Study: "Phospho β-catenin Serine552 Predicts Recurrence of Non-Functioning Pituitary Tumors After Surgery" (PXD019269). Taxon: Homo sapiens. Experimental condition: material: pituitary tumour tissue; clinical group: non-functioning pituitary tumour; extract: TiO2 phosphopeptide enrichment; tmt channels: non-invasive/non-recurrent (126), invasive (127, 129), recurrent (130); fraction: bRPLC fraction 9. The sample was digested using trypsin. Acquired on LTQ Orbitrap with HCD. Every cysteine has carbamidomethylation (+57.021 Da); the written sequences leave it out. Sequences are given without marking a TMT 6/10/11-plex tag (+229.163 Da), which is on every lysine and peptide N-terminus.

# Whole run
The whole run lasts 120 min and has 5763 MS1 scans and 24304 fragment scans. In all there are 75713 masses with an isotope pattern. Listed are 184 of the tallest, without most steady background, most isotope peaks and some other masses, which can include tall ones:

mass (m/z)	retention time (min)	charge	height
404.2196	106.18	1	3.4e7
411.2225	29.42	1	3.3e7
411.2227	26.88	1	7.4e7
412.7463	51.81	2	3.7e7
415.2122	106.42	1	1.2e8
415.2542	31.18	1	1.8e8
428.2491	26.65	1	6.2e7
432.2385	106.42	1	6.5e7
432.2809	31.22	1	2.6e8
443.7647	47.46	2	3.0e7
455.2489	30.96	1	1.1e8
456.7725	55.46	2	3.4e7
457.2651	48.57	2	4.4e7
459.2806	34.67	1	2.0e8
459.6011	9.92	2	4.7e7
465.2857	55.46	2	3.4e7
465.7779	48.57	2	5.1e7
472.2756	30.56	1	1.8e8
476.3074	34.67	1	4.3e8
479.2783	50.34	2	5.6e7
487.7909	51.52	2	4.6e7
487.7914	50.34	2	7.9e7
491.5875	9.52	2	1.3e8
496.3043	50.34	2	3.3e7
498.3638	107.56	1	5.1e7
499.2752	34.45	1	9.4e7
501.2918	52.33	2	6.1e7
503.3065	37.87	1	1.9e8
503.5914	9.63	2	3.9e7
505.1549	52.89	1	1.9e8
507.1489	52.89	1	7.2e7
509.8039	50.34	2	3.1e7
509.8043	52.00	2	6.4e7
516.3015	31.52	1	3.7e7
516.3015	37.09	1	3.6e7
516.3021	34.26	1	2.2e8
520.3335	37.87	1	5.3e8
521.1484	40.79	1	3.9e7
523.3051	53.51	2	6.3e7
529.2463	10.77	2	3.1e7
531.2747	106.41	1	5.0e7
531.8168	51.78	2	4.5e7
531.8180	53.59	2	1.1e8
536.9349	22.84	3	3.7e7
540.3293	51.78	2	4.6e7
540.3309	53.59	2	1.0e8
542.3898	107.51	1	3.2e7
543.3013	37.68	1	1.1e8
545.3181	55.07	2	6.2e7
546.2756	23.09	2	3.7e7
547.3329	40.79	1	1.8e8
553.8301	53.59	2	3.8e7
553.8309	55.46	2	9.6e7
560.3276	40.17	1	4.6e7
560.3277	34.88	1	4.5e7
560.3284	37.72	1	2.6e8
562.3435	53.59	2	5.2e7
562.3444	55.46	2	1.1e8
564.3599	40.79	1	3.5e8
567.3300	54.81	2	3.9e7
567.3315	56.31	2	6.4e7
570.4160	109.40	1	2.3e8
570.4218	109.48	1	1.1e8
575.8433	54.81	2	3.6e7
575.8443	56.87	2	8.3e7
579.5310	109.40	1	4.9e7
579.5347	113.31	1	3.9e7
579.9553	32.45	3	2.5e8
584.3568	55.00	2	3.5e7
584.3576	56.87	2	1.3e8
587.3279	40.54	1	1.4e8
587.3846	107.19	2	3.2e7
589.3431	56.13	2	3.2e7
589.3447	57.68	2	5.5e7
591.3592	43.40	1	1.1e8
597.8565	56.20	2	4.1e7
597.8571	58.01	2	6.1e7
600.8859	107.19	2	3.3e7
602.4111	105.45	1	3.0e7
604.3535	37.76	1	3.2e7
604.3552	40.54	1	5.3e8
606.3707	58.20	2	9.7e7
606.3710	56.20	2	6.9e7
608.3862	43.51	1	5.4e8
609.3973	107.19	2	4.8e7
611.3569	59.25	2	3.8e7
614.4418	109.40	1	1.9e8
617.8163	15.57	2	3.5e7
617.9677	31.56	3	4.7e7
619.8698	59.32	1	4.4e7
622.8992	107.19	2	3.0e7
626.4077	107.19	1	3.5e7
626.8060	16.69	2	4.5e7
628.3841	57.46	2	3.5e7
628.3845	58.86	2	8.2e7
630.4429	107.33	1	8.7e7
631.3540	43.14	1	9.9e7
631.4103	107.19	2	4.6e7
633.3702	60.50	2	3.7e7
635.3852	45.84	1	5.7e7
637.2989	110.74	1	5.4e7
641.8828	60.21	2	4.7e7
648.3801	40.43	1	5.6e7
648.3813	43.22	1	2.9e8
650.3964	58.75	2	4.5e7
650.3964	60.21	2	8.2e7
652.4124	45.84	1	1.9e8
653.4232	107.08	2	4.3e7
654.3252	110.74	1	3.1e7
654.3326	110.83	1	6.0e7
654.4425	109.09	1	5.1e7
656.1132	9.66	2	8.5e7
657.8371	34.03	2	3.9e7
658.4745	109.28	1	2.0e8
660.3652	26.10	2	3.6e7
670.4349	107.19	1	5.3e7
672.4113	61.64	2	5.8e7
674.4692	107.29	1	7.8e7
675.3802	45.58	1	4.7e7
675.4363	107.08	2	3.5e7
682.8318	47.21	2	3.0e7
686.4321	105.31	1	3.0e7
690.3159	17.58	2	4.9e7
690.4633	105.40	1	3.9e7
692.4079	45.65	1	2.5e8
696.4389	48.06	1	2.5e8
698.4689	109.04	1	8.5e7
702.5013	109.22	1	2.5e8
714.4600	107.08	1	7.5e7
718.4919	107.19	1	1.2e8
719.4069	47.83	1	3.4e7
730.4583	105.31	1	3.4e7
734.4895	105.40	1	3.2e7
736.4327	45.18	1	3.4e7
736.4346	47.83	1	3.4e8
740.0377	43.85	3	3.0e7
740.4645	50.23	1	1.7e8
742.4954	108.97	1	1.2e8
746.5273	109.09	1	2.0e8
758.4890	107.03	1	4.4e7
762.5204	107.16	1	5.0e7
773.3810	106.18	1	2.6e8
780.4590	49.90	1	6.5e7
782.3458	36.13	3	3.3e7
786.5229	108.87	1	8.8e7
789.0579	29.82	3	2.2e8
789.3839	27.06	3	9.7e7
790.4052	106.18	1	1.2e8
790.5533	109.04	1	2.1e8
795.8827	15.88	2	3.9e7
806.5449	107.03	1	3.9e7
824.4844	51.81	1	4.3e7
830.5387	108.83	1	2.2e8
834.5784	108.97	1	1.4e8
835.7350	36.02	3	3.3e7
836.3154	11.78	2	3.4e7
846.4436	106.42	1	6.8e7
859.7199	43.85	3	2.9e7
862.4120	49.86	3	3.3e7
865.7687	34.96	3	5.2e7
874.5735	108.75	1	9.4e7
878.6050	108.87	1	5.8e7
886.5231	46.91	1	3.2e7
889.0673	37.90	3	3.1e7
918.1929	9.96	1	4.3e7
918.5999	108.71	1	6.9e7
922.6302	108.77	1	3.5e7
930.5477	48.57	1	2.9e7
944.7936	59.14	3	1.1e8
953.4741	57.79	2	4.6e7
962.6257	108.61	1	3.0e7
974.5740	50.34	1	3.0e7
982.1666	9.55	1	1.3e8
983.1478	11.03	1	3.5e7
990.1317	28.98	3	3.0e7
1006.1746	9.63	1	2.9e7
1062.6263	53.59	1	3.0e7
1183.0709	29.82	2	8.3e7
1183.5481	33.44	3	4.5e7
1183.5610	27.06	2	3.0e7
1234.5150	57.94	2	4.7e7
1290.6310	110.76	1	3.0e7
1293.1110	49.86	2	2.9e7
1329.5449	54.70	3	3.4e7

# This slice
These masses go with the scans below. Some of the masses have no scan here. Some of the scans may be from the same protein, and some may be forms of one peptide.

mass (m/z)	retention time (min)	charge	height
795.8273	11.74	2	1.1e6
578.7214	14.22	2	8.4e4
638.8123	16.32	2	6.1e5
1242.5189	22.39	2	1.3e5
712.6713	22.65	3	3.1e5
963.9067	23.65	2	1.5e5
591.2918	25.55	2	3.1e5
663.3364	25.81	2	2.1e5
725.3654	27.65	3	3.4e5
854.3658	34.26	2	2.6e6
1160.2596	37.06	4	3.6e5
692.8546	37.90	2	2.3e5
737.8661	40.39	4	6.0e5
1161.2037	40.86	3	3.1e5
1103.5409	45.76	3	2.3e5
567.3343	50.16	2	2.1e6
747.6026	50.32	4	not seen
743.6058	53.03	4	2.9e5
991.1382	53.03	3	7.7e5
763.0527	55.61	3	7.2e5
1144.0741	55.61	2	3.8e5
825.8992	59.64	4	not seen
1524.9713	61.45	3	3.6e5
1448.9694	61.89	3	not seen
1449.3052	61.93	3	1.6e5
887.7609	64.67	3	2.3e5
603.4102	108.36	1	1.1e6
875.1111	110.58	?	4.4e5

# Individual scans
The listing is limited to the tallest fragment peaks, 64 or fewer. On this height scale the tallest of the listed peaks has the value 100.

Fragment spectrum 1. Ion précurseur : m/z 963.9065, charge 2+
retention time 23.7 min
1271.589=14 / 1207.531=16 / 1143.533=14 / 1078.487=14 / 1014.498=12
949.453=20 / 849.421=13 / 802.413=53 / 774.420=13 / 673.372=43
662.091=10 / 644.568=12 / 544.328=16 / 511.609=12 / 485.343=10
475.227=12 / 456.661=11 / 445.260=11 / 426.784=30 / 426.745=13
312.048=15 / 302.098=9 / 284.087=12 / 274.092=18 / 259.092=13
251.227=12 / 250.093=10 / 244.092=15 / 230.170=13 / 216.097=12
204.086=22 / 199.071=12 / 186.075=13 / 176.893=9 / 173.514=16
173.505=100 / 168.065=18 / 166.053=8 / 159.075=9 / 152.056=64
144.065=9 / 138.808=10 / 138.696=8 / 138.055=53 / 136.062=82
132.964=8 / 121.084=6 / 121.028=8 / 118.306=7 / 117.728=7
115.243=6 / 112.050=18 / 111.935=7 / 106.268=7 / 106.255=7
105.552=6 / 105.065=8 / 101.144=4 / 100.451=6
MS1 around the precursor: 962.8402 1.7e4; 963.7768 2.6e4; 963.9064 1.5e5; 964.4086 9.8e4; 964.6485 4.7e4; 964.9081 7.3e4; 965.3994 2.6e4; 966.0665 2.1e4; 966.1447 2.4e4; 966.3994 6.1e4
Proposed peptide: QSVEEM(+15.99)EEQSQDADG
Certainty: 99%
Alternative assignments: n/a
Source protein: ADP-ribose glycohydrolase MACROD2 (MACROD2, A1Z1Q3)
What each peak is:
230.170 cleaved tag
244.092 y3-H2O
445.260 b2
544.328 b3
673.372 b4
774.420 a5
802.413 b5
949.453 b6
1014.498 b7-CH4SO
1078.487 b7
1143.533 b8-CH4SO
1207.531 b8
1271.589 b9-CH4SO

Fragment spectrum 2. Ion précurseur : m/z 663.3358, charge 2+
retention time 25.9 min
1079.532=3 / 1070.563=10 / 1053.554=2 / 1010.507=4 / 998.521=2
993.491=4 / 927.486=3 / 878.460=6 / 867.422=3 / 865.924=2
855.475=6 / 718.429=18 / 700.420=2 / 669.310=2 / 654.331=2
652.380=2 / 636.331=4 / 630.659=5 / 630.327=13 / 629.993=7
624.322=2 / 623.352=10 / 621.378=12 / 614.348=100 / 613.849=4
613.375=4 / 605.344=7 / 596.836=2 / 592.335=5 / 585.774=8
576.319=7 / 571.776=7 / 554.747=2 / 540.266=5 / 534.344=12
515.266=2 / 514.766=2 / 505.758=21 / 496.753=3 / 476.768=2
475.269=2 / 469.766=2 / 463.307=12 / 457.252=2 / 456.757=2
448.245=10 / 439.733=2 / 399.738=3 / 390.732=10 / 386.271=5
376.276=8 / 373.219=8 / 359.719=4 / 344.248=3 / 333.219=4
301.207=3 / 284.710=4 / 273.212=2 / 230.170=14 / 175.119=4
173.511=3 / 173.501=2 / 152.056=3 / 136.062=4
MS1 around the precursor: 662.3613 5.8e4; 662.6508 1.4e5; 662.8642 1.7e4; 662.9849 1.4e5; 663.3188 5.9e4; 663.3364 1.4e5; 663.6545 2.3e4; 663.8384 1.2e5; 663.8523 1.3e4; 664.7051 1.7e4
Proposed peptide: ASSTPLS(+79.97)PTR
Certainty: 60%
Alternative assignments: anything else, 40%
Source protein: Prelamin-A/C (LMNA, P02545), if the peptide is right
What each peak is:
175.119 y1
230.170 cleaved tag
273.212 a1
301.207 b1
373.219 y3
475.269 b3
576.319 b4
614.348 precursor-H3PO4^2
652.380 y6-H3PO4
654.331 precursor-H2O^2
855.475 b7-H3PO4
927.486 y9-H3PO4

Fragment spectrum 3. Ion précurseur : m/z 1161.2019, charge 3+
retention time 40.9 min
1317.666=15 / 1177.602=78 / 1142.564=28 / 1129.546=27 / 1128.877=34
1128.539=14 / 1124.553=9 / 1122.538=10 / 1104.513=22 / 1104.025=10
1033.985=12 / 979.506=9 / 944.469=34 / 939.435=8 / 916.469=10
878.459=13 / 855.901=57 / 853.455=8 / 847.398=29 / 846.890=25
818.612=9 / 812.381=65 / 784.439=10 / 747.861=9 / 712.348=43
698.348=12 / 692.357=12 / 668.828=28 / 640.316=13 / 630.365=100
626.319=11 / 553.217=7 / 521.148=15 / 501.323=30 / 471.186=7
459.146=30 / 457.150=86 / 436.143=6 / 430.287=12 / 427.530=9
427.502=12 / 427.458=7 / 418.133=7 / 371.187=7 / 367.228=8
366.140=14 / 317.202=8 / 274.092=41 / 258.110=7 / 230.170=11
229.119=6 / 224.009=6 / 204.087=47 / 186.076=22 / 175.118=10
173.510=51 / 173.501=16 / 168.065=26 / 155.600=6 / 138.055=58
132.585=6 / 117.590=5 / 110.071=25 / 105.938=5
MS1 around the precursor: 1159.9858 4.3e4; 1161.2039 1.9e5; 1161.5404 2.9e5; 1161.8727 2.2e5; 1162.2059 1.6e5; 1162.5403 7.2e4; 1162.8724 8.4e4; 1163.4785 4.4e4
Proposed peptide: SLAEPGCPTHGSAESPSTAAS(+79.97)PTTSVSSLTER
Certainty: 98%
Alternative assignments: n/a
Source protein: Homeobox protein SIX3 (SIX3, O95343)
What each peak is:
110.071 immonium H
175.118 y1
230.170 cleaved tag
317.202 b1
430.287 b2
501.323 b3
630.365 b4
640.316 b10^2
668.828 b11^2
692.357 y6
712.348 b12^2
747.861 b13^2
784.439 b6
812.381 b14^2
846.890 b15-H2O^2
847.398 b15-H2O^2 13C
855.901 b15^2
878.459 y8
916.469 a7
944.469 b7
979.506 y9
1033.985 b19^2
1104.025 b21-H3PO4^2
1124.553 b9-H2O
1128.539 precursor-H3PO4^3
1128.877 precursor-H3PO4^3 13C
1142.564 b9
1177.602 y11
1317.666 y13-H3PO4

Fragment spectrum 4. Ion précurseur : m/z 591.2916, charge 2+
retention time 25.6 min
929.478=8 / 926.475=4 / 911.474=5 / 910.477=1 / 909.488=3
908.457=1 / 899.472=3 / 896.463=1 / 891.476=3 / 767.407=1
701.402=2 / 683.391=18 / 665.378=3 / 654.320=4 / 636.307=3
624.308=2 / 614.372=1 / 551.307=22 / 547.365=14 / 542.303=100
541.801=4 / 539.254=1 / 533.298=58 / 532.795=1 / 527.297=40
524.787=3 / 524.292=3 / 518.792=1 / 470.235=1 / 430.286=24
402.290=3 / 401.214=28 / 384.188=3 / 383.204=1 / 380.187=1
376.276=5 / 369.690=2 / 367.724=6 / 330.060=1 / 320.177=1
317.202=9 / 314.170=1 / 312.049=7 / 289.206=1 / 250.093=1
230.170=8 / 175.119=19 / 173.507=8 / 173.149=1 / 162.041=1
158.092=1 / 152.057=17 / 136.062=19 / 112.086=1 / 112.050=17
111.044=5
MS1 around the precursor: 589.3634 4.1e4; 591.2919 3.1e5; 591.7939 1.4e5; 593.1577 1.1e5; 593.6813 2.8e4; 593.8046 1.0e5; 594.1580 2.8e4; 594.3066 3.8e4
Proposed peptide: SLPSS(+79.97)PER
Certainty: 75%
Alternative assignments: anything else, 25%
Source protein: Protein phosphatase 1 regulatory subunit 3D (PPP1R3D, O95685), if the peptide is right
What each peak is:
112.086 immonium R-NH3
158.092 y1-NH3
175.119 y1
230.170 cleaved tag
289.206 a1
317.202 b1
383.204 y3-H2O
384.188 y3-NH3
401.214 y3
402.290 a2
430.286 b2
470.235 y4-H3PO4
542.303 precursor-H3PO4^2
614.372 b4
654.320 y6-H3PO4
683.391 b5-H3PO4
767.407 y7-H3PO4
909.488 b7-H3PO4

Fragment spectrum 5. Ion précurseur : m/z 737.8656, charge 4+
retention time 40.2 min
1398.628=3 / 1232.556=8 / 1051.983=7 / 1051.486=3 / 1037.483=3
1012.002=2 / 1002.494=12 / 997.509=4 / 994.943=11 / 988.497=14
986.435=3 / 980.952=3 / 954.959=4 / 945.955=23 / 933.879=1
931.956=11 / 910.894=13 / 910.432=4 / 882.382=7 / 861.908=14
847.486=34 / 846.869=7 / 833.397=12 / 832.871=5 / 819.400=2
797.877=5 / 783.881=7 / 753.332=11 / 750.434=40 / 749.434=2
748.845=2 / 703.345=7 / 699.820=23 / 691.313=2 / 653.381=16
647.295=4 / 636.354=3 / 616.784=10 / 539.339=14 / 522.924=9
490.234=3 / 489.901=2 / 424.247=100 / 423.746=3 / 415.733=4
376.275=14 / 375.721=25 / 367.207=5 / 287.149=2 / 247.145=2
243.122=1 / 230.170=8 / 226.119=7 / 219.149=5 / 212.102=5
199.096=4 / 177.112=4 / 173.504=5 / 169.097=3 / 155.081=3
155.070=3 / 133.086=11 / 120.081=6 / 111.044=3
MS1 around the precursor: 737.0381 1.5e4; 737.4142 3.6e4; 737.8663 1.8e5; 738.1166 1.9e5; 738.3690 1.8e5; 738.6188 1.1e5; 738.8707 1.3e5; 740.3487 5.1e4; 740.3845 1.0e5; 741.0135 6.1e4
Proposed peptide: GTAEDEERDPS(+79.97)PVAGPALPPNYK
Certainty: 99%
Alternative assignments: n/a
Source protein: GPALPP motifs-containing protein 1 (GPALPP1, Q8IXQ4)
What each peak is:
155.081 internal GP
169.097 internal PA
212.102 internal PN
226.119 internal AGP
230.170 cleaved tag
367.207 y4-NH3^2
375.721 y4^2
376.275 y1
415.733 y5-NH3^2
424.247 y5^2
539.339 y2
616.784 b9^2
636.354 y3-NH3
653.381 y3
699.820 b11-H3PO4^2
703.345 b5
750.434 y4
797.877 b13-H3PO4^2
833.397 b14-H3PO4^2
846.869 b13^2
847.486 y5
861.908 b15-H3PO4^2
882.382 b14^2
910.432 b16-H3PO4^2
910.894 b15^2
945.955 b17-H3PO4^2
986.435 b17-NH3^2
994.943 b17^2
1002.494 b18-H3PO4^2
1051.486 b18^2
1051.983 b18^2 13C
1232.556 b9
1398.628 b11-H3PO4

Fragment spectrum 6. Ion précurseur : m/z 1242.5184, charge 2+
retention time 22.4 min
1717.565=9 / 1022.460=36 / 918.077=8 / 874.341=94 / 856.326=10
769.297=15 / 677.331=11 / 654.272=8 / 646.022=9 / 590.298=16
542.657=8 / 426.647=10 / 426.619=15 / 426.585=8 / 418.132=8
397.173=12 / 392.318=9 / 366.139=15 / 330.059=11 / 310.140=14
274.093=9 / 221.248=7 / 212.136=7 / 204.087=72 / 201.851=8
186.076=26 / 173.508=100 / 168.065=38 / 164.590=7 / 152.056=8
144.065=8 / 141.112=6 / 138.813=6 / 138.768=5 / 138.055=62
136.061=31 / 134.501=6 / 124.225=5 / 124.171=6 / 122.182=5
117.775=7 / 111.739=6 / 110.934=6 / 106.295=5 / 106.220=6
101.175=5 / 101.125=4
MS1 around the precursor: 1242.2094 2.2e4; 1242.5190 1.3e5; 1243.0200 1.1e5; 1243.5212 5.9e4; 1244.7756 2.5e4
Proposed peptide: GTSDSSSGNVSEGESPPDSQEDS
Certainty: 60%
Alternative assignments: anything else, 40%
Source protein: PHD finger protein 10 (PHF10, Q8WUB8), if the peptide is right
What each peak is:
310.140 internal PPD
397.173 internal SPPD
590.298 b4
654.272 internal PPDSQE
677.331 b5
856.326 y8-H2O
874.341 y8
1022.460 b9

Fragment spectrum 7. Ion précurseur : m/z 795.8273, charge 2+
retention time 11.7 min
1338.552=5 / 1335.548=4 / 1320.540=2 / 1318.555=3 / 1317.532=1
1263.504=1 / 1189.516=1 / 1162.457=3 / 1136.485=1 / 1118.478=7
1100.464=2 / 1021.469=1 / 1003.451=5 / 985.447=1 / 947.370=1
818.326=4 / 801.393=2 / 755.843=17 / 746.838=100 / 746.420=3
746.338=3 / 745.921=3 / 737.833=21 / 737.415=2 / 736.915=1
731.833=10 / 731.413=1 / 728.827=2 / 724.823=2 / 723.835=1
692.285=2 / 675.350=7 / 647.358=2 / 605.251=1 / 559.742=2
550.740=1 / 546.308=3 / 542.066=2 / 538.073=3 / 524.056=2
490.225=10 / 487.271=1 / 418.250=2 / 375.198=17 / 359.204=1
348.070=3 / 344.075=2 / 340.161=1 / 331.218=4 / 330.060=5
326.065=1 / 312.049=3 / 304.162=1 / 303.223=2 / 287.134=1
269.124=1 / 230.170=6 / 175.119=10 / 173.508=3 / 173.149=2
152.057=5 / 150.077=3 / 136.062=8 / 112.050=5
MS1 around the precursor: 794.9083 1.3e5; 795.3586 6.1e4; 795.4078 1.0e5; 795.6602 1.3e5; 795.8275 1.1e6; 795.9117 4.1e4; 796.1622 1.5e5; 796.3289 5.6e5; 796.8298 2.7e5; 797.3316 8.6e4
Proposed peptide: TSQEGS(+79.97)SDDAER
Certainty: 95%
Alternative assignments: n/a
Source protein: Transcriptional regulator ATRX (ATRX, P46100)
What each peak is:
175.119 y1
230.170 cleaved tag
287.134 y2-NH3
303.223 a1
304.162 y2
331.218 b1
375.198 y3
418.250 b2
490.225 y4
546.308 b3
605.251 y5
647.358 a4
675.350 b4
692.285 y6
746.838 precursor-H3PO4^2
801.393 b6-H3PO4
818.326 y8-H3PO4
947.370 y9-H3PO4
1003.451 b8-H3PO4
1118.478 b9-H3PO4
1162.457 y11-H3PO4
1189.516 b10-H3PO4
1318.555 b11-H3PO4

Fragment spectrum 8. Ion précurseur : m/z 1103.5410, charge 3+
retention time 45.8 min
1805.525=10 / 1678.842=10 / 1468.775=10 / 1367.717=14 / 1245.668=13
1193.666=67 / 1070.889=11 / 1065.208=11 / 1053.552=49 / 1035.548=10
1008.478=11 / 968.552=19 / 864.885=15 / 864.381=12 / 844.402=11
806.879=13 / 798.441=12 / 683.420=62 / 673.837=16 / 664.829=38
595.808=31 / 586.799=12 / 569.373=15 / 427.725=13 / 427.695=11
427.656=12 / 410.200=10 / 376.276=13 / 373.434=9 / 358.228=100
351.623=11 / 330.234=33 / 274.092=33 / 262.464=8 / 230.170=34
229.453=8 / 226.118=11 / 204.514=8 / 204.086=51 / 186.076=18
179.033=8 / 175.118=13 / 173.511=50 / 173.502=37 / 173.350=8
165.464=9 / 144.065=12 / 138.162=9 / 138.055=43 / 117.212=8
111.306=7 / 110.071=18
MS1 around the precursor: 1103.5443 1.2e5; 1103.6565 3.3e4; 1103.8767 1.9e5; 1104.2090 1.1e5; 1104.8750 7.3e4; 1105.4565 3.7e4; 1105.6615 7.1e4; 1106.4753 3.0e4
Proposed peptide: QPPGTQQSHSS(+79.97)PGEITSSPQGLDNPALLR
Certainty: 65%
Alternative assignments: QPPGTQQSHS(+79.97)SPGEITSSPQGLDNPALLR, 20%
Too few site-determining ions to place the modification firmly.
Source protein: Protein DDI1 homolog 2 (DDI2, Q5TDH0)
What each peak is, assuming the first:
110.071 immonium H
175.118 y1
226.118 internal PQ
230.170 cleaved tag
330.234 a1
358.228 b1
569.373 y5
586.799 b9-H2O^2
595.808 b9^2
673.837 b11-H3PO4^2
683.420 y6
798.441 y7
864.381 b14^2
864.885 b14^2 13C
968.552 y9
1035.548 b8-H2O
1053.552 b8
1070.889 precursor-H3PO4^3
1193.666 y11
1367.717 y13
1468.775 y14

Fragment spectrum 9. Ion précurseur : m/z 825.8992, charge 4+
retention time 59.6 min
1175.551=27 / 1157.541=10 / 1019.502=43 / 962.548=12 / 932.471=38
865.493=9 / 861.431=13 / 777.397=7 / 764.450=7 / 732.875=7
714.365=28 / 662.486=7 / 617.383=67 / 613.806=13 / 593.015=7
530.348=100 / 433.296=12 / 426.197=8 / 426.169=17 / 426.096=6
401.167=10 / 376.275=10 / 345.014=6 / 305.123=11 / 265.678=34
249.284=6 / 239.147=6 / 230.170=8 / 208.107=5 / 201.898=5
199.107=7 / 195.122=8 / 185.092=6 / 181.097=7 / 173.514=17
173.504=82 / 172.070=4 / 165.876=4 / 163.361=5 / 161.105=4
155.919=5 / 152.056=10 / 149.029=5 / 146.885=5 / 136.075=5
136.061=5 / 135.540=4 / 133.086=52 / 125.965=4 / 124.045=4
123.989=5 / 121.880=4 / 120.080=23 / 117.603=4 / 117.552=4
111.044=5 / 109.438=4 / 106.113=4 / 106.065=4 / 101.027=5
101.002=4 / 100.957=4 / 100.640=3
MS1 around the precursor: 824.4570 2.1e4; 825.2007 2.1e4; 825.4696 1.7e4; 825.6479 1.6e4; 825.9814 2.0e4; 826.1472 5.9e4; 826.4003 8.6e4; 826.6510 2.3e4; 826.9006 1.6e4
Proposed peptide: AYSYFASSS(+79.97)PPLSPSSPSESPTFSPGK
Certainty: 50%
Alternative assignments: AYSYFASS(+79.97)SPPLSPSSPSESPTFSPGK, 10%; AYSYFASSSPPLS(+79.97)PSSPSESPTFSPGK, 10%; AYSYFASSSPPLSPSSPSES(+79.97)PTFSPGK, 10%; anything else, 20%
Too few site-determining ions to place the modification firmly.
Source protein: Protein bassoon (BSN, Q9UPA5), if the peptide is right
What each peak is, assuming the first:
120.080 immonium F
136.075 immonium Y
181.097 internal PT-H2O
185.092 internal SP
199.107 internal PT
230.170 cleaved tag
265.678 y3^2
376.275 y1
401.167 internal SPSE
433.296 y2
530.348 y3
617.383 y4
714.365 b4
764.450 y5
861.431 b5
865.493 y6
932.471 b6
962.548 y7
1019.502 b7
1175.551 b9-H3PO4

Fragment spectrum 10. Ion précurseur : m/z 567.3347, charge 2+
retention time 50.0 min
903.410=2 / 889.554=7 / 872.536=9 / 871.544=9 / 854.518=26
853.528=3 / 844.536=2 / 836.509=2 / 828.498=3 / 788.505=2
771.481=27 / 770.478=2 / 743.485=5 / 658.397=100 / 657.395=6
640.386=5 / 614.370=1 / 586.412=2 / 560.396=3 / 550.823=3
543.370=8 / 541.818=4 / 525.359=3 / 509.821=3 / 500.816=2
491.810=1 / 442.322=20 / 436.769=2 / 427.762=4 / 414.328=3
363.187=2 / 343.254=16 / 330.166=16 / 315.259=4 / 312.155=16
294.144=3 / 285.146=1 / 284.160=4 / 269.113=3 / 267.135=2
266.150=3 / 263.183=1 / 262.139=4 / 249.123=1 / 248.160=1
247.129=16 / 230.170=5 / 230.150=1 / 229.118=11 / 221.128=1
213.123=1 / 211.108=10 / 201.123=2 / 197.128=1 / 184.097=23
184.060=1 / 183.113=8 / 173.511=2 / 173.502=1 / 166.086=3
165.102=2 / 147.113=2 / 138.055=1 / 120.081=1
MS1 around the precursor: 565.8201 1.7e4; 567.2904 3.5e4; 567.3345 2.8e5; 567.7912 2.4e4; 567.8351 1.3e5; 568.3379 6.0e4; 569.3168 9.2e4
Proposed peptide: VITDLSSGI
Certainty: 30%
Alternative assignments: anything else, 70%
Source protein: CMP-N-acetylneuraminate-beta-1,4-galactoside alpha-2,3-sialyltransferase (ST3GAL3, Q11203), if the peptide is right
What each peak is:
230.170 cleaved tag
312.155 internal ITD-H2O
330.166 internal ITD
363.187 y4
414.328 a2
442.322 b2
525.359 b3-H2O
543.370 b3
640.386 b4-H2O
658.397 b4
743.485 a5
771.481 b5

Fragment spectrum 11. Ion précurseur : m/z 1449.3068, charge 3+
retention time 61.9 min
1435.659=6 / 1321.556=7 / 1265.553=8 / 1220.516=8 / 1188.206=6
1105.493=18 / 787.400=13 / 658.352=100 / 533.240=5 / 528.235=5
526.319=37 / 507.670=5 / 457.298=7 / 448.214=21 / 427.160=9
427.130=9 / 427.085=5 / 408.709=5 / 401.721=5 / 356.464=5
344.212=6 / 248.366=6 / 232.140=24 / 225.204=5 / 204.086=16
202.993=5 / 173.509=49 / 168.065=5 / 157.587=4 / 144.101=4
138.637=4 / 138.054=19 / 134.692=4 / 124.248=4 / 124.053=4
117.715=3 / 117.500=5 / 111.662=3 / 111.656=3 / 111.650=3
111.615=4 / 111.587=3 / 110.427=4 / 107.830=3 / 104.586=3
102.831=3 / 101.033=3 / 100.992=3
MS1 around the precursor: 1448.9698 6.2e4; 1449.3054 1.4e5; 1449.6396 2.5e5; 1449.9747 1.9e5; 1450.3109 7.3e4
Proposed peptide: NLS(+79.97)PSQEEAGLEDGVSGEISDTELEQTDSCAEPLSEGR isolated at M+1
Certainty: 90%
Alternative assignments: n/a
Source protein: Poly(A)-specific ribonuclease PARN (PARN, O95453)
What each peak is:
232.140 y2
344.212 b1
448.214 y4
457.298 b2
526.319 b3-H3PO4
658.352 y6
787.400 y7
1105.493 y10
1220.516 y11
1265.553 b9
1321.556 y12
1435.659 b11

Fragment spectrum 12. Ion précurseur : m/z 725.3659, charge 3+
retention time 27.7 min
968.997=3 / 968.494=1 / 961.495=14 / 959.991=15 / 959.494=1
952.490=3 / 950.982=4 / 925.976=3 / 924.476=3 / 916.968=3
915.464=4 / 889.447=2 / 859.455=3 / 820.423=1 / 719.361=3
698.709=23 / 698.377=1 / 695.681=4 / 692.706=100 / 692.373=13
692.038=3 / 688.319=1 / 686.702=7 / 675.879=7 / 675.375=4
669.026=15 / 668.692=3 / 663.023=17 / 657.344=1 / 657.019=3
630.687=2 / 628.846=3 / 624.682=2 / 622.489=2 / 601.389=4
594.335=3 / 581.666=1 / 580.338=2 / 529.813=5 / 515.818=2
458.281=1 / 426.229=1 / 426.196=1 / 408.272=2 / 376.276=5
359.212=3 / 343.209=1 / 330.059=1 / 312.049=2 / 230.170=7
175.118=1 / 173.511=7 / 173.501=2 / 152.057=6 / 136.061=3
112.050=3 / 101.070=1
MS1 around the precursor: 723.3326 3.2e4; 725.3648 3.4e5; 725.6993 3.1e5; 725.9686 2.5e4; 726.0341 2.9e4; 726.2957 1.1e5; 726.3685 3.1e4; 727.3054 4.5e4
Proposed peptide: EVKNEES(+79.97)EKEDA
Certainty: 99%
Alternative assignments: n/a
Source protein: Large ribosomal subunit protein uL1m (MRPL1, Q9BYD6)
What each peak is:
230.170 cleaved tag
359.212 b1
408.272 b3^2
458.281 b2
529.813 b5^2
594.335 b6^2
628.846 b7-H3PO4^2
692.706 precursor-H3PO4^3
719.361 precursor-H2O^3
820.423 y5
859.455 y11-H3PO4^2
889.447 y6-H3PO4

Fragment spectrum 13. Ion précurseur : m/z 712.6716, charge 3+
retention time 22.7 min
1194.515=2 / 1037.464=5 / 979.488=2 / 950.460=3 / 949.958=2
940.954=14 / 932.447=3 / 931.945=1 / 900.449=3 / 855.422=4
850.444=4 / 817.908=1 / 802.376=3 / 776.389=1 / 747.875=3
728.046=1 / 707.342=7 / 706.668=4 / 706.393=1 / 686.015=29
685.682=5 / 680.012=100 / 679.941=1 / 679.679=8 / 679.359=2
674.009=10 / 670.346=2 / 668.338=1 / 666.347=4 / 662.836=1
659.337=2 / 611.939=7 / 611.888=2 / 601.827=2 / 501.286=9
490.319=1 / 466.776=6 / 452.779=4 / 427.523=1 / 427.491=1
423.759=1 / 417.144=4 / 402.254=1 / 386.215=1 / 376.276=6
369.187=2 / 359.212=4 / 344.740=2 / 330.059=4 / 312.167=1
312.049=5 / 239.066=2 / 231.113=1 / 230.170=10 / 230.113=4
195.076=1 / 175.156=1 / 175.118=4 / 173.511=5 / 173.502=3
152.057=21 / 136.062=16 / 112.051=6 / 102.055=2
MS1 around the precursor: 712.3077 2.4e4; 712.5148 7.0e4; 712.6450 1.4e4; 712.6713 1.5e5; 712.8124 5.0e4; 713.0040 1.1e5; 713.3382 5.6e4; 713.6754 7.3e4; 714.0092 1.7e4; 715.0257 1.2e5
Proposed peptide: EKSES(+79.97)GGSEYGTGPGR
Certainty: 98%
Alternative assignments: n/a
Source protein: Chromodomain-helicase-DNA-binding protein 3 (CHD3, Q12873)
What each peak is:
102.055 immonium E
175.118 y1
230.170 cleaved tag
312.167 y3-NH3
359.212 b1
369.187 y4-NH3
386.215 y4
402.254 b3^2
466.776 b4^2
501.286 b5-H3PO4^2
601.827 b8-H3PO4^2
666.347 b9-H3PO4^2
680.012 precursor-H3PO4^3
706.668 precursor-H2O^3
707.342 y7
747.875 b10-H3PO4^2
776.389 b11-H3PO4^2
855.422 b13-H3PO4^2
1037.464 y11

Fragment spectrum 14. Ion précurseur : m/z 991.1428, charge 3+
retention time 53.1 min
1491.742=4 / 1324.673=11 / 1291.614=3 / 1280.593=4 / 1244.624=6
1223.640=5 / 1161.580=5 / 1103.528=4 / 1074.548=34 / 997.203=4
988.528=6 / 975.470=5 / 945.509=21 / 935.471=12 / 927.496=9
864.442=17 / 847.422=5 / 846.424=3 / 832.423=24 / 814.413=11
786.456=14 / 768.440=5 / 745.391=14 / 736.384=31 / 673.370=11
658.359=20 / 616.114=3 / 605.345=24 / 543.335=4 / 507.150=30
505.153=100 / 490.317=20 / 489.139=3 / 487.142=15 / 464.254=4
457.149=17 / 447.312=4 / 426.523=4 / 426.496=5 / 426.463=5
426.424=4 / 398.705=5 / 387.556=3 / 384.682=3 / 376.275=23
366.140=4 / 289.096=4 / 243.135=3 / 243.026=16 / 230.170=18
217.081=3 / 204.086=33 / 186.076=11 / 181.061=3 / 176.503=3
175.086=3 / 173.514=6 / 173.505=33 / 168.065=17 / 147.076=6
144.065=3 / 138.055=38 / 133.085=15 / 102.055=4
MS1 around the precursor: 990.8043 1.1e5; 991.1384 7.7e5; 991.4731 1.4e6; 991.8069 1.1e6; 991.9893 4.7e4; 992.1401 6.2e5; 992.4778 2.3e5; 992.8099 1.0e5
Proposed peptide: EALDSSLESTLDNSCQGAQMDNK
Certainty: 99%
Alternative assignments: n/a
Source protein: Nuclear receptor coactivator 7 (NCOA7, Q8NI08)
What each peak is:
102.055 immonium E
230.170 cleaved tag
376.275 y1
490.317 y2
543.335 b3
605.345 y3
658.359 b4
736.384 y4
745.391 b5
814.413 b6-H2O
832.423 b6
846.424 y5-H2O
847.422 y5-NH3
864.442 y5
927.496 b7-H2O
935.471 y6
945.509 b7
975.470 y7-NH3
1074.548 b8
1103.528 y8-NH3
1161.580 b9
1244.624 b10-H2O
1280.593 y9

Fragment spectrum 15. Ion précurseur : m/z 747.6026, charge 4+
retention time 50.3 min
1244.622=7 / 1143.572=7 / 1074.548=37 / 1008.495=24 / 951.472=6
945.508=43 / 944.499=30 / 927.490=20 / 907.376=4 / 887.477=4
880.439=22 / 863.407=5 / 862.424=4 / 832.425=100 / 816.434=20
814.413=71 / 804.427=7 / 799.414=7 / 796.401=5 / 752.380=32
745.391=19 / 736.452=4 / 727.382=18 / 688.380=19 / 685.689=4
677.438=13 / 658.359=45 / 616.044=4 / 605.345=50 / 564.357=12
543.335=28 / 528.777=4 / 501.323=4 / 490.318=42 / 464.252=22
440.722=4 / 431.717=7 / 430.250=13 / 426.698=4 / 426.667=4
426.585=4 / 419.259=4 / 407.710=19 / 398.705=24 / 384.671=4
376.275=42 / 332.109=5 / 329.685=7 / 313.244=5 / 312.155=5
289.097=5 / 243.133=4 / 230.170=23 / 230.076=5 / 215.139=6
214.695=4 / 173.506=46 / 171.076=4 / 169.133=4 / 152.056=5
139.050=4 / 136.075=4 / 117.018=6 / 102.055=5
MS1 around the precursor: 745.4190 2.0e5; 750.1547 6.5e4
Relative to scan 14, this peptide measures about 15.97 Da heavier. Recurring here: that scan's b4, b5, b6, b7, b8, y1, y2 and y3.
Proposed peptide: EALDSSLESTLDNSCQGAQM(+15.99)DNK
Certainty: 99%
Alternative assignments: n/a
Source protein: Nuclear receptor coactivator 7 (NCOA7, Q8NI08)
What each peak is:
102.055 immonium E
215.139 internal TL
230.076 internal DN
230.170 cleaved tag
243.133 internal LE
289.097 internal CQ
376.275 y1
430.250 b2
431.717 y5-H2O^2
440.722 y5^2
490.318 y2
543.335 b3
605.345 y3
658.359 b4
688.380 y4-CH4SO
727.382 b5-H2O
745.391 b5
752.380 y4
804.427 a6
814.413 b6-H2O
832.425 b6
862.424 y5-H2O
880.439 y5
887.477 y6-CH4SO
927.490 b7-H2O
944.499 y7-CH4SO
945.508 b7
951.472 y6
1008.495 y7
1074.548 b8
1143.572 b9-H2O
1244.622 b10-H2O

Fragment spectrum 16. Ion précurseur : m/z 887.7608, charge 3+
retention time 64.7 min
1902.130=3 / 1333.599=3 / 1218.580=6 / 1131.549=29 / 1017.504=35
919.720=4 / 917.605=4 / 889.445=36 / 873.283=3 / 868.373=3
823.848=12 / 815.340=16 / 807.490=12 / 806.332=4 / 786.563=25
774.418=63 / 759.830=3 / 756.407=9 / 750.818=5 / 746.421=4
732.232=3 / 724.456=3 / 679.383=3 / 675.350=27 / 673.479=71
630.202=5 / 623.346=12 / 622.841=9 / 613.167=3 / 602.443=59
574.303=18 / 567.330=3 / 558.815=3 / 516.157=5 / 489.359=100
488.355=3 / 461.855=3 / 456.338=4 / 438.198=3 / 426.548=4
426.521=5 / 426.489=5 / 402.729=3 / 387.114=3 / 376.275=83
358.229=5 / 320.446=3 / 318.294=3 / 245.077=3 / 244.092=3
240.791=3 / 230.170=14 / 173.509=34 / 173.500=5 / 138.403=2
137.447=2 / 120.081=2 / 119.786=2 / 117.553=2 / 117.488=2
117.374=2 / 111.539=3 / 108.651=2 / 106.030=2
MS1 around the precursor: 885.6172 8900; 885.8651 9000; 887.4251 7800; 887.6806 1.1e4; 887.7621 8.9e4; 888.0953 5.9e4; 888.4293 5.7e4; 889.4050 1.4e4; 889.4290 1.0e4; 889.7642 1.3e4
Proposed peptide: QSETVDQNSDS(+79.97)DEMLAILK
Certainty: 98%
Alternative assignments: n/a
Source protein: Transcriptional regulator ATRX (ATRX, P46100)
What each peak is:
230.170 cleaved tag
244.092 internal DQ
245.077 internal DE
358.229 b1
376.275 y1
489.359 y2
574.303 b3
602.443 y3
673.479 y4
675.350 b4
746.421 a5
756.407 b5-H2O
774.418 b5
786.563 y5
889.445 b6
917.605 y6
1017.504 b7
1131.549 b8
1218.580 b9
1333.599 b10

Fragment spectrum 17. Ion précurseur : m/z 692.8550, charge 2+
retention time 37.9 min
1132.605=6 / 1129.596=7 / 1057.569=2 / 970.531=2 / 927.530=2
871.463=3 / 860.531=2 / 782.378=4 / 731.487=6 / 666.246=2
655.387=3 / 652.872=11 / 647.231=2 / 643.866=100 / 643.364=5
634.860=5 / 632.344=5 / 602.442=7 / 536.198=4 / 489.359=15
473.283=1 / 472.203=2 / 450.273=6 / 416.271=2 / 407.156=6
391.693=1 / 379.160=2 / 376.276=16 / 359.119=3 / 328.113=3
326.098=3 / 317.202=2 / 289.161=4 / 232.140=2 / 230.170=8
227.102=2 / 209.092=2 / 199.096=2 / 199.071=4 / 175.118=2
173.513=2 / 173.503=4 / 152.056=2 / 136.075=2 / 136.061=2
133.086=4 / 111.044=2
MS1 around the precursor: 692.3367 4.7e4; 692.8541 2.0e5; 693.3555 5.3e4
Proposed peptide: SVSELS(+79.97)LQGR
Certainty: 99%
Alternative assignments: n/a
Source protein: Ras-interacting protein 1 (RASIP1, Q5U651)
What each peak is:
175.118 y1
230.170 cleaved tag
232.140 y2
317.202 b1
416.271 b2
473.283 y4
632.344 b4
643.866 precursor-H3PO4^2
655.387 y6-H3PO4
871.463 y8-H3PO4
927.530 b7-H3PO4
970.531 y9-H3PO4

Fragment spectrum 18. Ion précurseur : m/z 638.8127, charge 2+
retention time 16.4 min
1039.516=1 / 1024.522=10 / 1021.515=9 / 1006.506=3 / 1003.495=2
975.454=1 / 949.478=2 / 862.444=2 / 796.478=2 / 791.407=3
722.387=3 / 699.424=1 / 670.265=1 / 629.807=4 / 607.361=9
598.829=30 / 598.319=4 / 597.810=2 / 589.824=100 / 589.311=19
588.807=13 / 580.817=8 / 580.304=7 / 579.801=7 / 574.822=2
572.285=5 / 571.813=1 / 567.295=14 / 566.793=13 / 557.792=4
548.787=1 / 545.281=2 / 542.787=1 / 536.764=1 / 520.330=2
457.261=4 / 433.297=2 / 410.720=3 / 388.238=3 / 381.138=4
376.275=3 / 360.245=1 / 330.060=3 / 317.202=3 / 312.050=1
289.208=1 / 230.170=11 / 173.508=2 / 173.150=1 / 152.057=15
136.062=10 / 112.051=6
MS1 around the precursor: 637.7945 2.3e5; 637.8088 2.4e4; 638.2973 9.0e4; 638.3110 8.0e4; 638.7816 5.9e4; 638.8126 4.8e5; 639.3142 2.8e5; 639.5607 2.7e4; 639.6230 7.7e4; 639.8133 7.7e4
Proposed peptide: SAS(+79.97)DSSGK
Certainty: 99%
Alternative assignments: n/a
Source protein: Protein TFG (TFG, Q92734)
What each peak is:
230.170 cleaved tag
289.208 a1
317.202 b1
360.245 a2
376.275 y1
388.238 b2
433.297 y2
457.261 b3-H3PO4
520.330 y3
572.285 b4-H3PO4
589.824 precursor-H3PO4^2
607.361 y4
629.807 precursor-H2O^2
670.265 b4
722.387 y5
791.407 y6-H3PO4
862.444 y7-H3PO4

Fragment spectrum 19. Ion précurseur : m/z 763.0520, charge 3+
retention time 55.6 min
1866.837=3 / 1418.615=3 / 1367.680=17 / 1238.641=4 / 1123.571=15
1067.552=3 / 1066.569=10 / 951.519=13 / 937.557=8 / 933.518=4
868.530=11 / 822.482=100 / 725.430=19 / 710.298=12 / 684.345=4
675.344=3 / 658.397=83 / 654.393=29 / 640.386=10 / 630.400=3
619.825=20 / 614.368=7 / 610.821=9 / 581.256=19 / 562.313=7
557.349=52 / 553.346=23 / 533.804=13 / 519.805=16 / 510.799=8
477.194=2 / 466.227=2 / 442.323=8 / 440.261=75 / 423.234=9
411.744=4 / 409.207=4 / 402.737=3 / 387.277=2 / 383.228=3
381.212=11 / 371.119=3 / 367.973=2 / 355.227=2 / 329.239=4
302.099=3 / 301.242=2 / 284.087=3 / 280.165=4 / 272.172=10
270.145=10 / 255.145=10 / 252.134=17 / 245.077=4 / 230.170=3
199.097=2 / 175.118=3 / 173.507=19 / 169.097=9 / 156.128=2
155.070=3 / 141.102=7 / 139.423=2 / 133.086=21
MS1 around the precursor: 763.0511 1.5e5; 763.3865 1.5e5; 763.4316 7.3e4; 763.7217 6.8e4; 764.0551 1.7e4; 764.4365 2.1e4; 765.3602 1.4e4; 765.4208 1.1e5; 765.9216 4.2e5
Proposed peptide: VLDTPLS(+79.97)EGDEPATLPAPR
Certainty: 99%
Alternative assignments: n/a
Source protein: Isoform 2 of Spectrin beta chain, erythrocytic (SPTB, P11277-2)
What each peak is:
141.102 internal PA-CO
169.097 internal PA
175.118 y1
230.170 cleaved tag
245.077 internal DE
252.134 internal PAT-H2O
255.145 y2-NH3
270.145 internal PAT
272.172 y2
284.087 internal EGD-H2O
301.242 a1
302.099 internal EGD
329.239 b1
383.228 internal PATL
402.737 y8-H2O^2
411.744 y8^2
423.234 y4-NH3
440.261 y4
442.323 b2
553.346 y5
557.349 b3
630.400 a4
640.386 b4-H2O
654.393 y6
658.397 b4
725.430 y7
822.482 y8
868.530 b6
933.518 y9-H2O
937.557 b7-H3PO4
951.519 y9
1123.571 y11
1238.641 b10-H3PO4
1367.680 b11-H3PO4

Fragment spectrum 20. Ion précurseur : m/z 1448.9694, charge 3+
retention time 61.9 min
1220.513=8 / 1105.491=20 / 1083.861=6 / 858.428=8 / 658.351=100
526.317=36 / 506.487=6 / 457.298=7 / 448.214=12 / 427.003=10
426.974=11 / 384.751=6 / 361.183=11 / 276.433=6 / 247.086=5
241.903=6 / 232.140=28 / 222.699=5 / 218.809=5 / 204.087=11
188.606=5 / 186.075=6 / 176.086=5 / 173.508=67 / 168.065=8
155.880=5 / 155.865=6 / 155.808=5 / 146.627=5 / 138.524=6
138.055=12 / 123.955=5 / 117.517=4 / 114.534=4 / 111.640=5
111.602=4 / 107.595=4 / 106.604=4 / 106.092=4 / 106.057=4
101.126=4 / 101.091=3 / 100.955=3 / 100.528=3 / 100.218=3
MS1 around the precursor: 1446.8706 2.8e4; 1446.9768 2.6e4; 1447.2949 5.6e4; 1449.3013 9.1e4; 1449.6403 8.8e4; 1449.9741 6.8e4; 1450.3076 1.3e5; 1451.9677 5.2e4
Proposed peptide: NLS(+79.97)PSQEEAGLEDGVSGEISDTELEQTDSCAEPLSEGR
Certainty: 55%
Alternative assignments: anything else, 45%
Source protein: Poly(A)-specific ribonuclease PARN (PARN, O95453), if the peptide is right
What each peak is:
232.140 y2
361.183 y3
448.214 y4
457.298 b2
526.317 b3-H3PO4
658.351 y6
858.428 y8
1105.491 y10
1220.513 y11

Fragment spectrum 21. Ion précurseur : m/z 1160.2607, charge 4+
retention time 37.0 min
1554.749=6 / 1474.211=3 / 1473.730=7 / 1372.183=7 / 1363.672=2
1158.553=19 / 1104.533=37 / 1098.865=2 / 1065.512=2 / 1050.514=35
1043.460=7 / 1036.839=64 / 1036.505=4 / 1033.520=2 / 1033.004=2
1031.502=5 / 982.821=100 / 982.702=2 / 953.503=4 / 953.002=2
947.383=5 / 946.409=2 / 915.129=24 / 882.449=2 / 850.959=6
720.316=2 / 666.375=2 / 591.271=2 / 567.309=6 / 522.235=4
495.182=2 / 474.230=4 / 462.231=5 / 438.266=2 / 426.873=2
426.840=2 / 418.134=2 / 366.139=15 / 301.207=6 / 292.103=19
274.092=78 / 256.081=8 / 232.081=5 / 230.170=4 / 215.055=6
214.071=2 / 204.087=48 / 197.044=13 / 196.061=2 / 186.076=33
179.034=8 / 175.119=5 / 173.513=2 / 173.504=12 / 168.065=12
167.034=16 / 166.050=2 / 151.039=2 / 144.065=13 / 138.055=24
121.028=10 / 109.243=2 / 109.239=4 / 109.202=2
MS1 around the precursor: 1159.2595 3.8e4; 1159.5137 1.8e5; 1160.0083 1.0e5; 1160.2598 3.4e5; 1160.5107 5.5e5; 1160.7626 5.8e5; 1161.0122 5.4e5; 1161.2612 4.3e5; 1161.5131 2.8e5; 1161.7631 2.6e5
Proposed peptide: AHEVSEISVRTVYPPEEETGER and O-linked sugar of composition HexNAc2Hex2NeuAc4 (+1894.646 Da), position not fixed by the fragments
Certainty: 90%
Alternative assignments: n/a
Source protein: Glycophorin-A (GYPA, P02724)
What each peak is:
138.055 ox HexNAc fragment
144.065 ox HexNAc fragment
168.065 ox HexNAc-2H2O
175.119 y1
186.076 ox HexNAc-H2O
204.087 ox HexNAc
230.170 cleaved tag
274.092 ox NeuAc-H2O
292.103 ox NeuAc
301.207 b1
366.139 ox HexHexNAc
438.266 b2
462.231 y4
522.235 y9^2
567.309 b3
591.271 y5
666.375 b4
720.316 y6
850.959 b13^2
882.449 b6
915.129 Y0^3
946.409 y8
982.821 Y1^3
1043.460 y9
1372.183 Y0^2
1473.730 Y1^2

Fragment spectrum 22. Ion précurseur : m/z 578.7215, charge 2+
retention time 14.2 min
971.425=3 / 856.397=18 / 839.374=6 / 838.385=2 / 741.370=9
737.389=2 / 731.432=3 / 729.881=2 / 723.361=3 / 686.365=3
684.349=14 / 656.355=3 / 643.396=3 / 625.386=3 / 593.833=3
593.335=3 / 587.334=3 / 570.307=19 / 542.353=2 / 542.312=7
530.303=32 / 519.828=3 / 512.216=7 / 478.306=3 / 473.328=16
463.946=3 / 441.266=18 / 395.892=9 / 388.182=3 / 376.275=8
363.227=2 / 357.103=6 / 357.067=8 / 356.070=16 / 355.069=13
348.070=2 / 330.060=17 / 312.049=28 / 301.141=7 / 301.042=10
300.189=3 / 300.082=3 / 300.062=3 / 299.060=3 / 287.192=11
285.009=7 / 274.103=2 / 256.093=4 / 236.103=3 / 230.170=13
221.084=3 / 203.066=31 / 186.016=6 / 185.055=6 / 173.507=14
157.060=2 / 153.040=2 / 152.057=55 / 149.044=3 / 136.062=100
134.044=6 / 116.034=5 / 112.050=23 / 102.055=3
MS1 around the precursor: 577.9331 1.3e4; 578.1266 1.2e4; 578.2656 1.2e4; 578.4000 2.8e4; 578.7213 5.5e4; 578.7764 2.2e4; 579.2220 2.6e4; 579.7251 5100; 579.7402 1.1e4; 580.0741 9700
Proposed peptide: GPGENGDDS(+79.97)
Certainty: 99%
Alternative assignments: n/a
Source protein: Twinfilin-2 (TWF2, Q6IBS0)
What each peak is:
102.055 immonium E
186.016 y1
203.066 y2-H3PO4
230.170 cleaved tag
287.192 b1
301.042 y2
441.266 b3
542.312 a4
570.307 b4
656.355 a5
684.349 b5
723.361 b6-H2O
741.370 b6
838.385 b7-H2O
839.374 b7-NH3
856.397 b7
971.425 b8

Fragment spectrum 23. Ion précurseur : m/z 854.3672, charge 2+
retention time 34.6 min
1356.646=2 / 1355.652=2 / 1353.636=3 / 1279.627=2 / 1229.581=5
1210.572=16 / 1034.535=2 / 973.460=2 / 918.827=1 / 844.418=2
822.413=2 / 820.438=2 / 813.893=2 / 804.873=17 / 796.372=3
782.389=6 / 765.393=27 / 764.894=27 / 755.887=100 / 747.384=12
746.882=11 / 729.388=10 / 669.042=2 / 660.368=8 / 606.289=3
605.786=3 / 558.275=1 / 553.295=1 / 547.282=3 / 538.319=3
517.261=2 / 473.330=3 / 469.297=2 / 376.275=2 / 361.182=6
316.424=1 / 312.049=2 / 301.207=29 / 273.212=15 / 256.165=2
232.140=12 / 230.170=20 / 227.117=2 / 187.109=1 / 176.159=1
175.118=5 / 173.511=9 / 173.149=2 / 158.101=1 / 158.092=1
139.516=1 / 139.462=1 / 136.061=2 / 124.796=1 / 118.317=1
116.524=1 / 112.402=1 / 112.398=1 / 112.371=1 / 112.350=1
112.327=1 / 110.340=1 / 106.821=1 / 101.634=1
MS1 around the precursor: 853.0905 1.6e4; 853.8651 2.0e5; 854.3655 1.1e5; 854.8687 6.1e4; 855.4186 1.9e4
Proposed peptide: APAS(+79.97)EDS(+79.97)LSVEGR isolated at M+1
Certainty: 99%
Alternative assignments: n/a
Source protein: G protein-regulated inducer of neurite outgrowth 2 (GPRIN2, O60269)
What each peak is:
158.092 y1-NH3
175.118 y1
230.170 cleaved tag
232.140 y2
273.212 a1
301.207 b1
361.182 y3
469.297 b3
538.319 b4-H3PO4
547.282 y5
660.368 y6
729.388 y7-H3PO4
782.389 b6-H3PO4
804.873 precursor-H3PO4^2
844.418 y8-H3PO4
973.460 y9-H3PO4

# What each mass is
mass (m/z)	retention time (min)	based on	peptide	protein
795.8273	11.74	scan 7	TSQEGS(+79.97)SDDAER	ATRX
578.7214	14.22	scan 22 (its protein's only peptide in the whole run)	GPGENGDDS(+79.97)	TWF2 (rests on one peptide)
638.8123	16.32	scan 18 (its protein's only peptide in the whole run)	SAS(+79.97)DSSGK	TFG (rests on one peptide)
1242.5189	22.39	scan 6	GTSDSSSGNVSEGESPPDSQEDS (uncertain)	PHF10, if the peptide is right
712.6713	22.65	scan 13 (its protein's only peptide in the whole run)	EKSES(+79.97)GGSEYGTGPGR	CHD3 (rests on one peptide)
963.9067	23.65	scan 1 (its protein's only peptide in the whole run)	QSVEEM(+15.99)EEQSQDADG	MACROD2 (rests on one peptide)
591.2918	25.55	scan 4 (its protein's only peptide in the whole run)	SLPSS(+79.97)PER (uncertain)	PPP1R3D, if the peptide is right (rests on one peptide)
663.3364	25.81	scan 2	ASSTPLS(+79.97)PTR (uncertain)	LMNA, if the peptide is right
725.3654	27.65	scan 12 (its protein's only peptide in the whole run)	EVKNEES(+79.97)EKEDA	MRPL1 (rests on one peptide)
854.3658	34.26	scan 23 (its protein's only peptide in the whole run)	APAS(+79.97)EDS(+79.97)LSVEGR isolated at M+1	GPRIN2 (rests on one peptide)
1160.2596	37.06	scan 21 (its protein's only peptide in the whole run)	AHEVSEISVRTVYPPEEETGER and O-linked sugar of composition HexNAc2Hex2NeuAc4 (+1894.646 Da), position not fixed by the fragments	GYPA (rests on one peptide)
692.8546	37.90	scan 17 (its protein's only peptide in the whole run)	SVSELS(+79.97)LQGR	RASIP1 (rests on one peptide)
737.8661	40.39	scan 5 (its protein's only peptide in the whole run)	GTAEDEERDPS(+79.97)PVAGPALPPNYK	GPALPP1 (rests on one peptide)
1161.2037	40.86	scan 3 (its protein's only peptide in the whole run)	SLAEPGCPTHGSAESPSTAAS(+79.97)PTTSVSSLTER	SIX3 (rests on one peptide)
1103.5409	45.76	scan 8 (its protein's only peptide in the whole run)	QPPGTQQSHSS(+79.97)PGEITSSPQGLDNPALLR (site uncertain)	DDI2 (rests on one peptide)
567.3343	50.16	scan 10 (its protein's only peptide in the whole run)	VITDLSSGI (only a guess)	ST3GAL3, if the peptide is right (rests on one peptide)
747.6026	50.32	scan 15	EALDSSLESTLDNSCQGAQM(+15.99)DNK	NCOA7
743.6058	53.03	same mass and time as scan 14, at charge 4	EALDSSLESTLDNSCQGAQMDNK	NCOA7
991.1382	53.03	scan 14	EALDSSLESTLDNSCQGAQMDNK	NCOA7
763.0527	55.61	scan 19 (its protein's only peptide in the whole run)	VLDTPLS(+79.97)EGDEPATLPAPR	SPTB (rests on one peptide)
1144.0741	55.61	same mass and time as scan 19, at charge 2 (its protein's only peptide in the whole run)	VLDTPLS(+79.97)EGDEPATLPAPR	SPTB (rests on one peptide)
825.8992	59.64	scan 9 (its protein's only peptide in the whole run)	AYSYFASSS(+79.97)PPLSPSSPSESPTFSPGK (only a guess)	BSN, if the peptide is right (rests on one peptide)
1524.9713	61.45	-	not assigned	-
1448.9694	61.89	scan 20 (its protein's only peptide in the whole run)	NLS(+79.97)PSQEEAGLEDGVSGEISDTELEQTDSCAEPLSEGR (uncertain)	PARN, if the peptide is right (rests on one peptide)
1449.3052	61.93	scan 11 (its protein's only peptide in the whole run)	NLS(+79.97)PSQEEAGLEDGVSGEISDTELEQTDSCAEPLSEGR isolated at M+1	PARN (rests on one peptide)
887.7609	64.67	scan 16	QSETVDQNSDS(+79.97)DEMLAILK	ATRX
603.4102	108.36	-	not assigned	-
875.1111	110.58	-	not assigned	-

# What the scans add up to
- Scans 7 and 16: 2 peptides of Transcriptional regulator ATRX (ATRX, P46100). These scans cover residues 721-739 and 870-881 of its 2492 residues.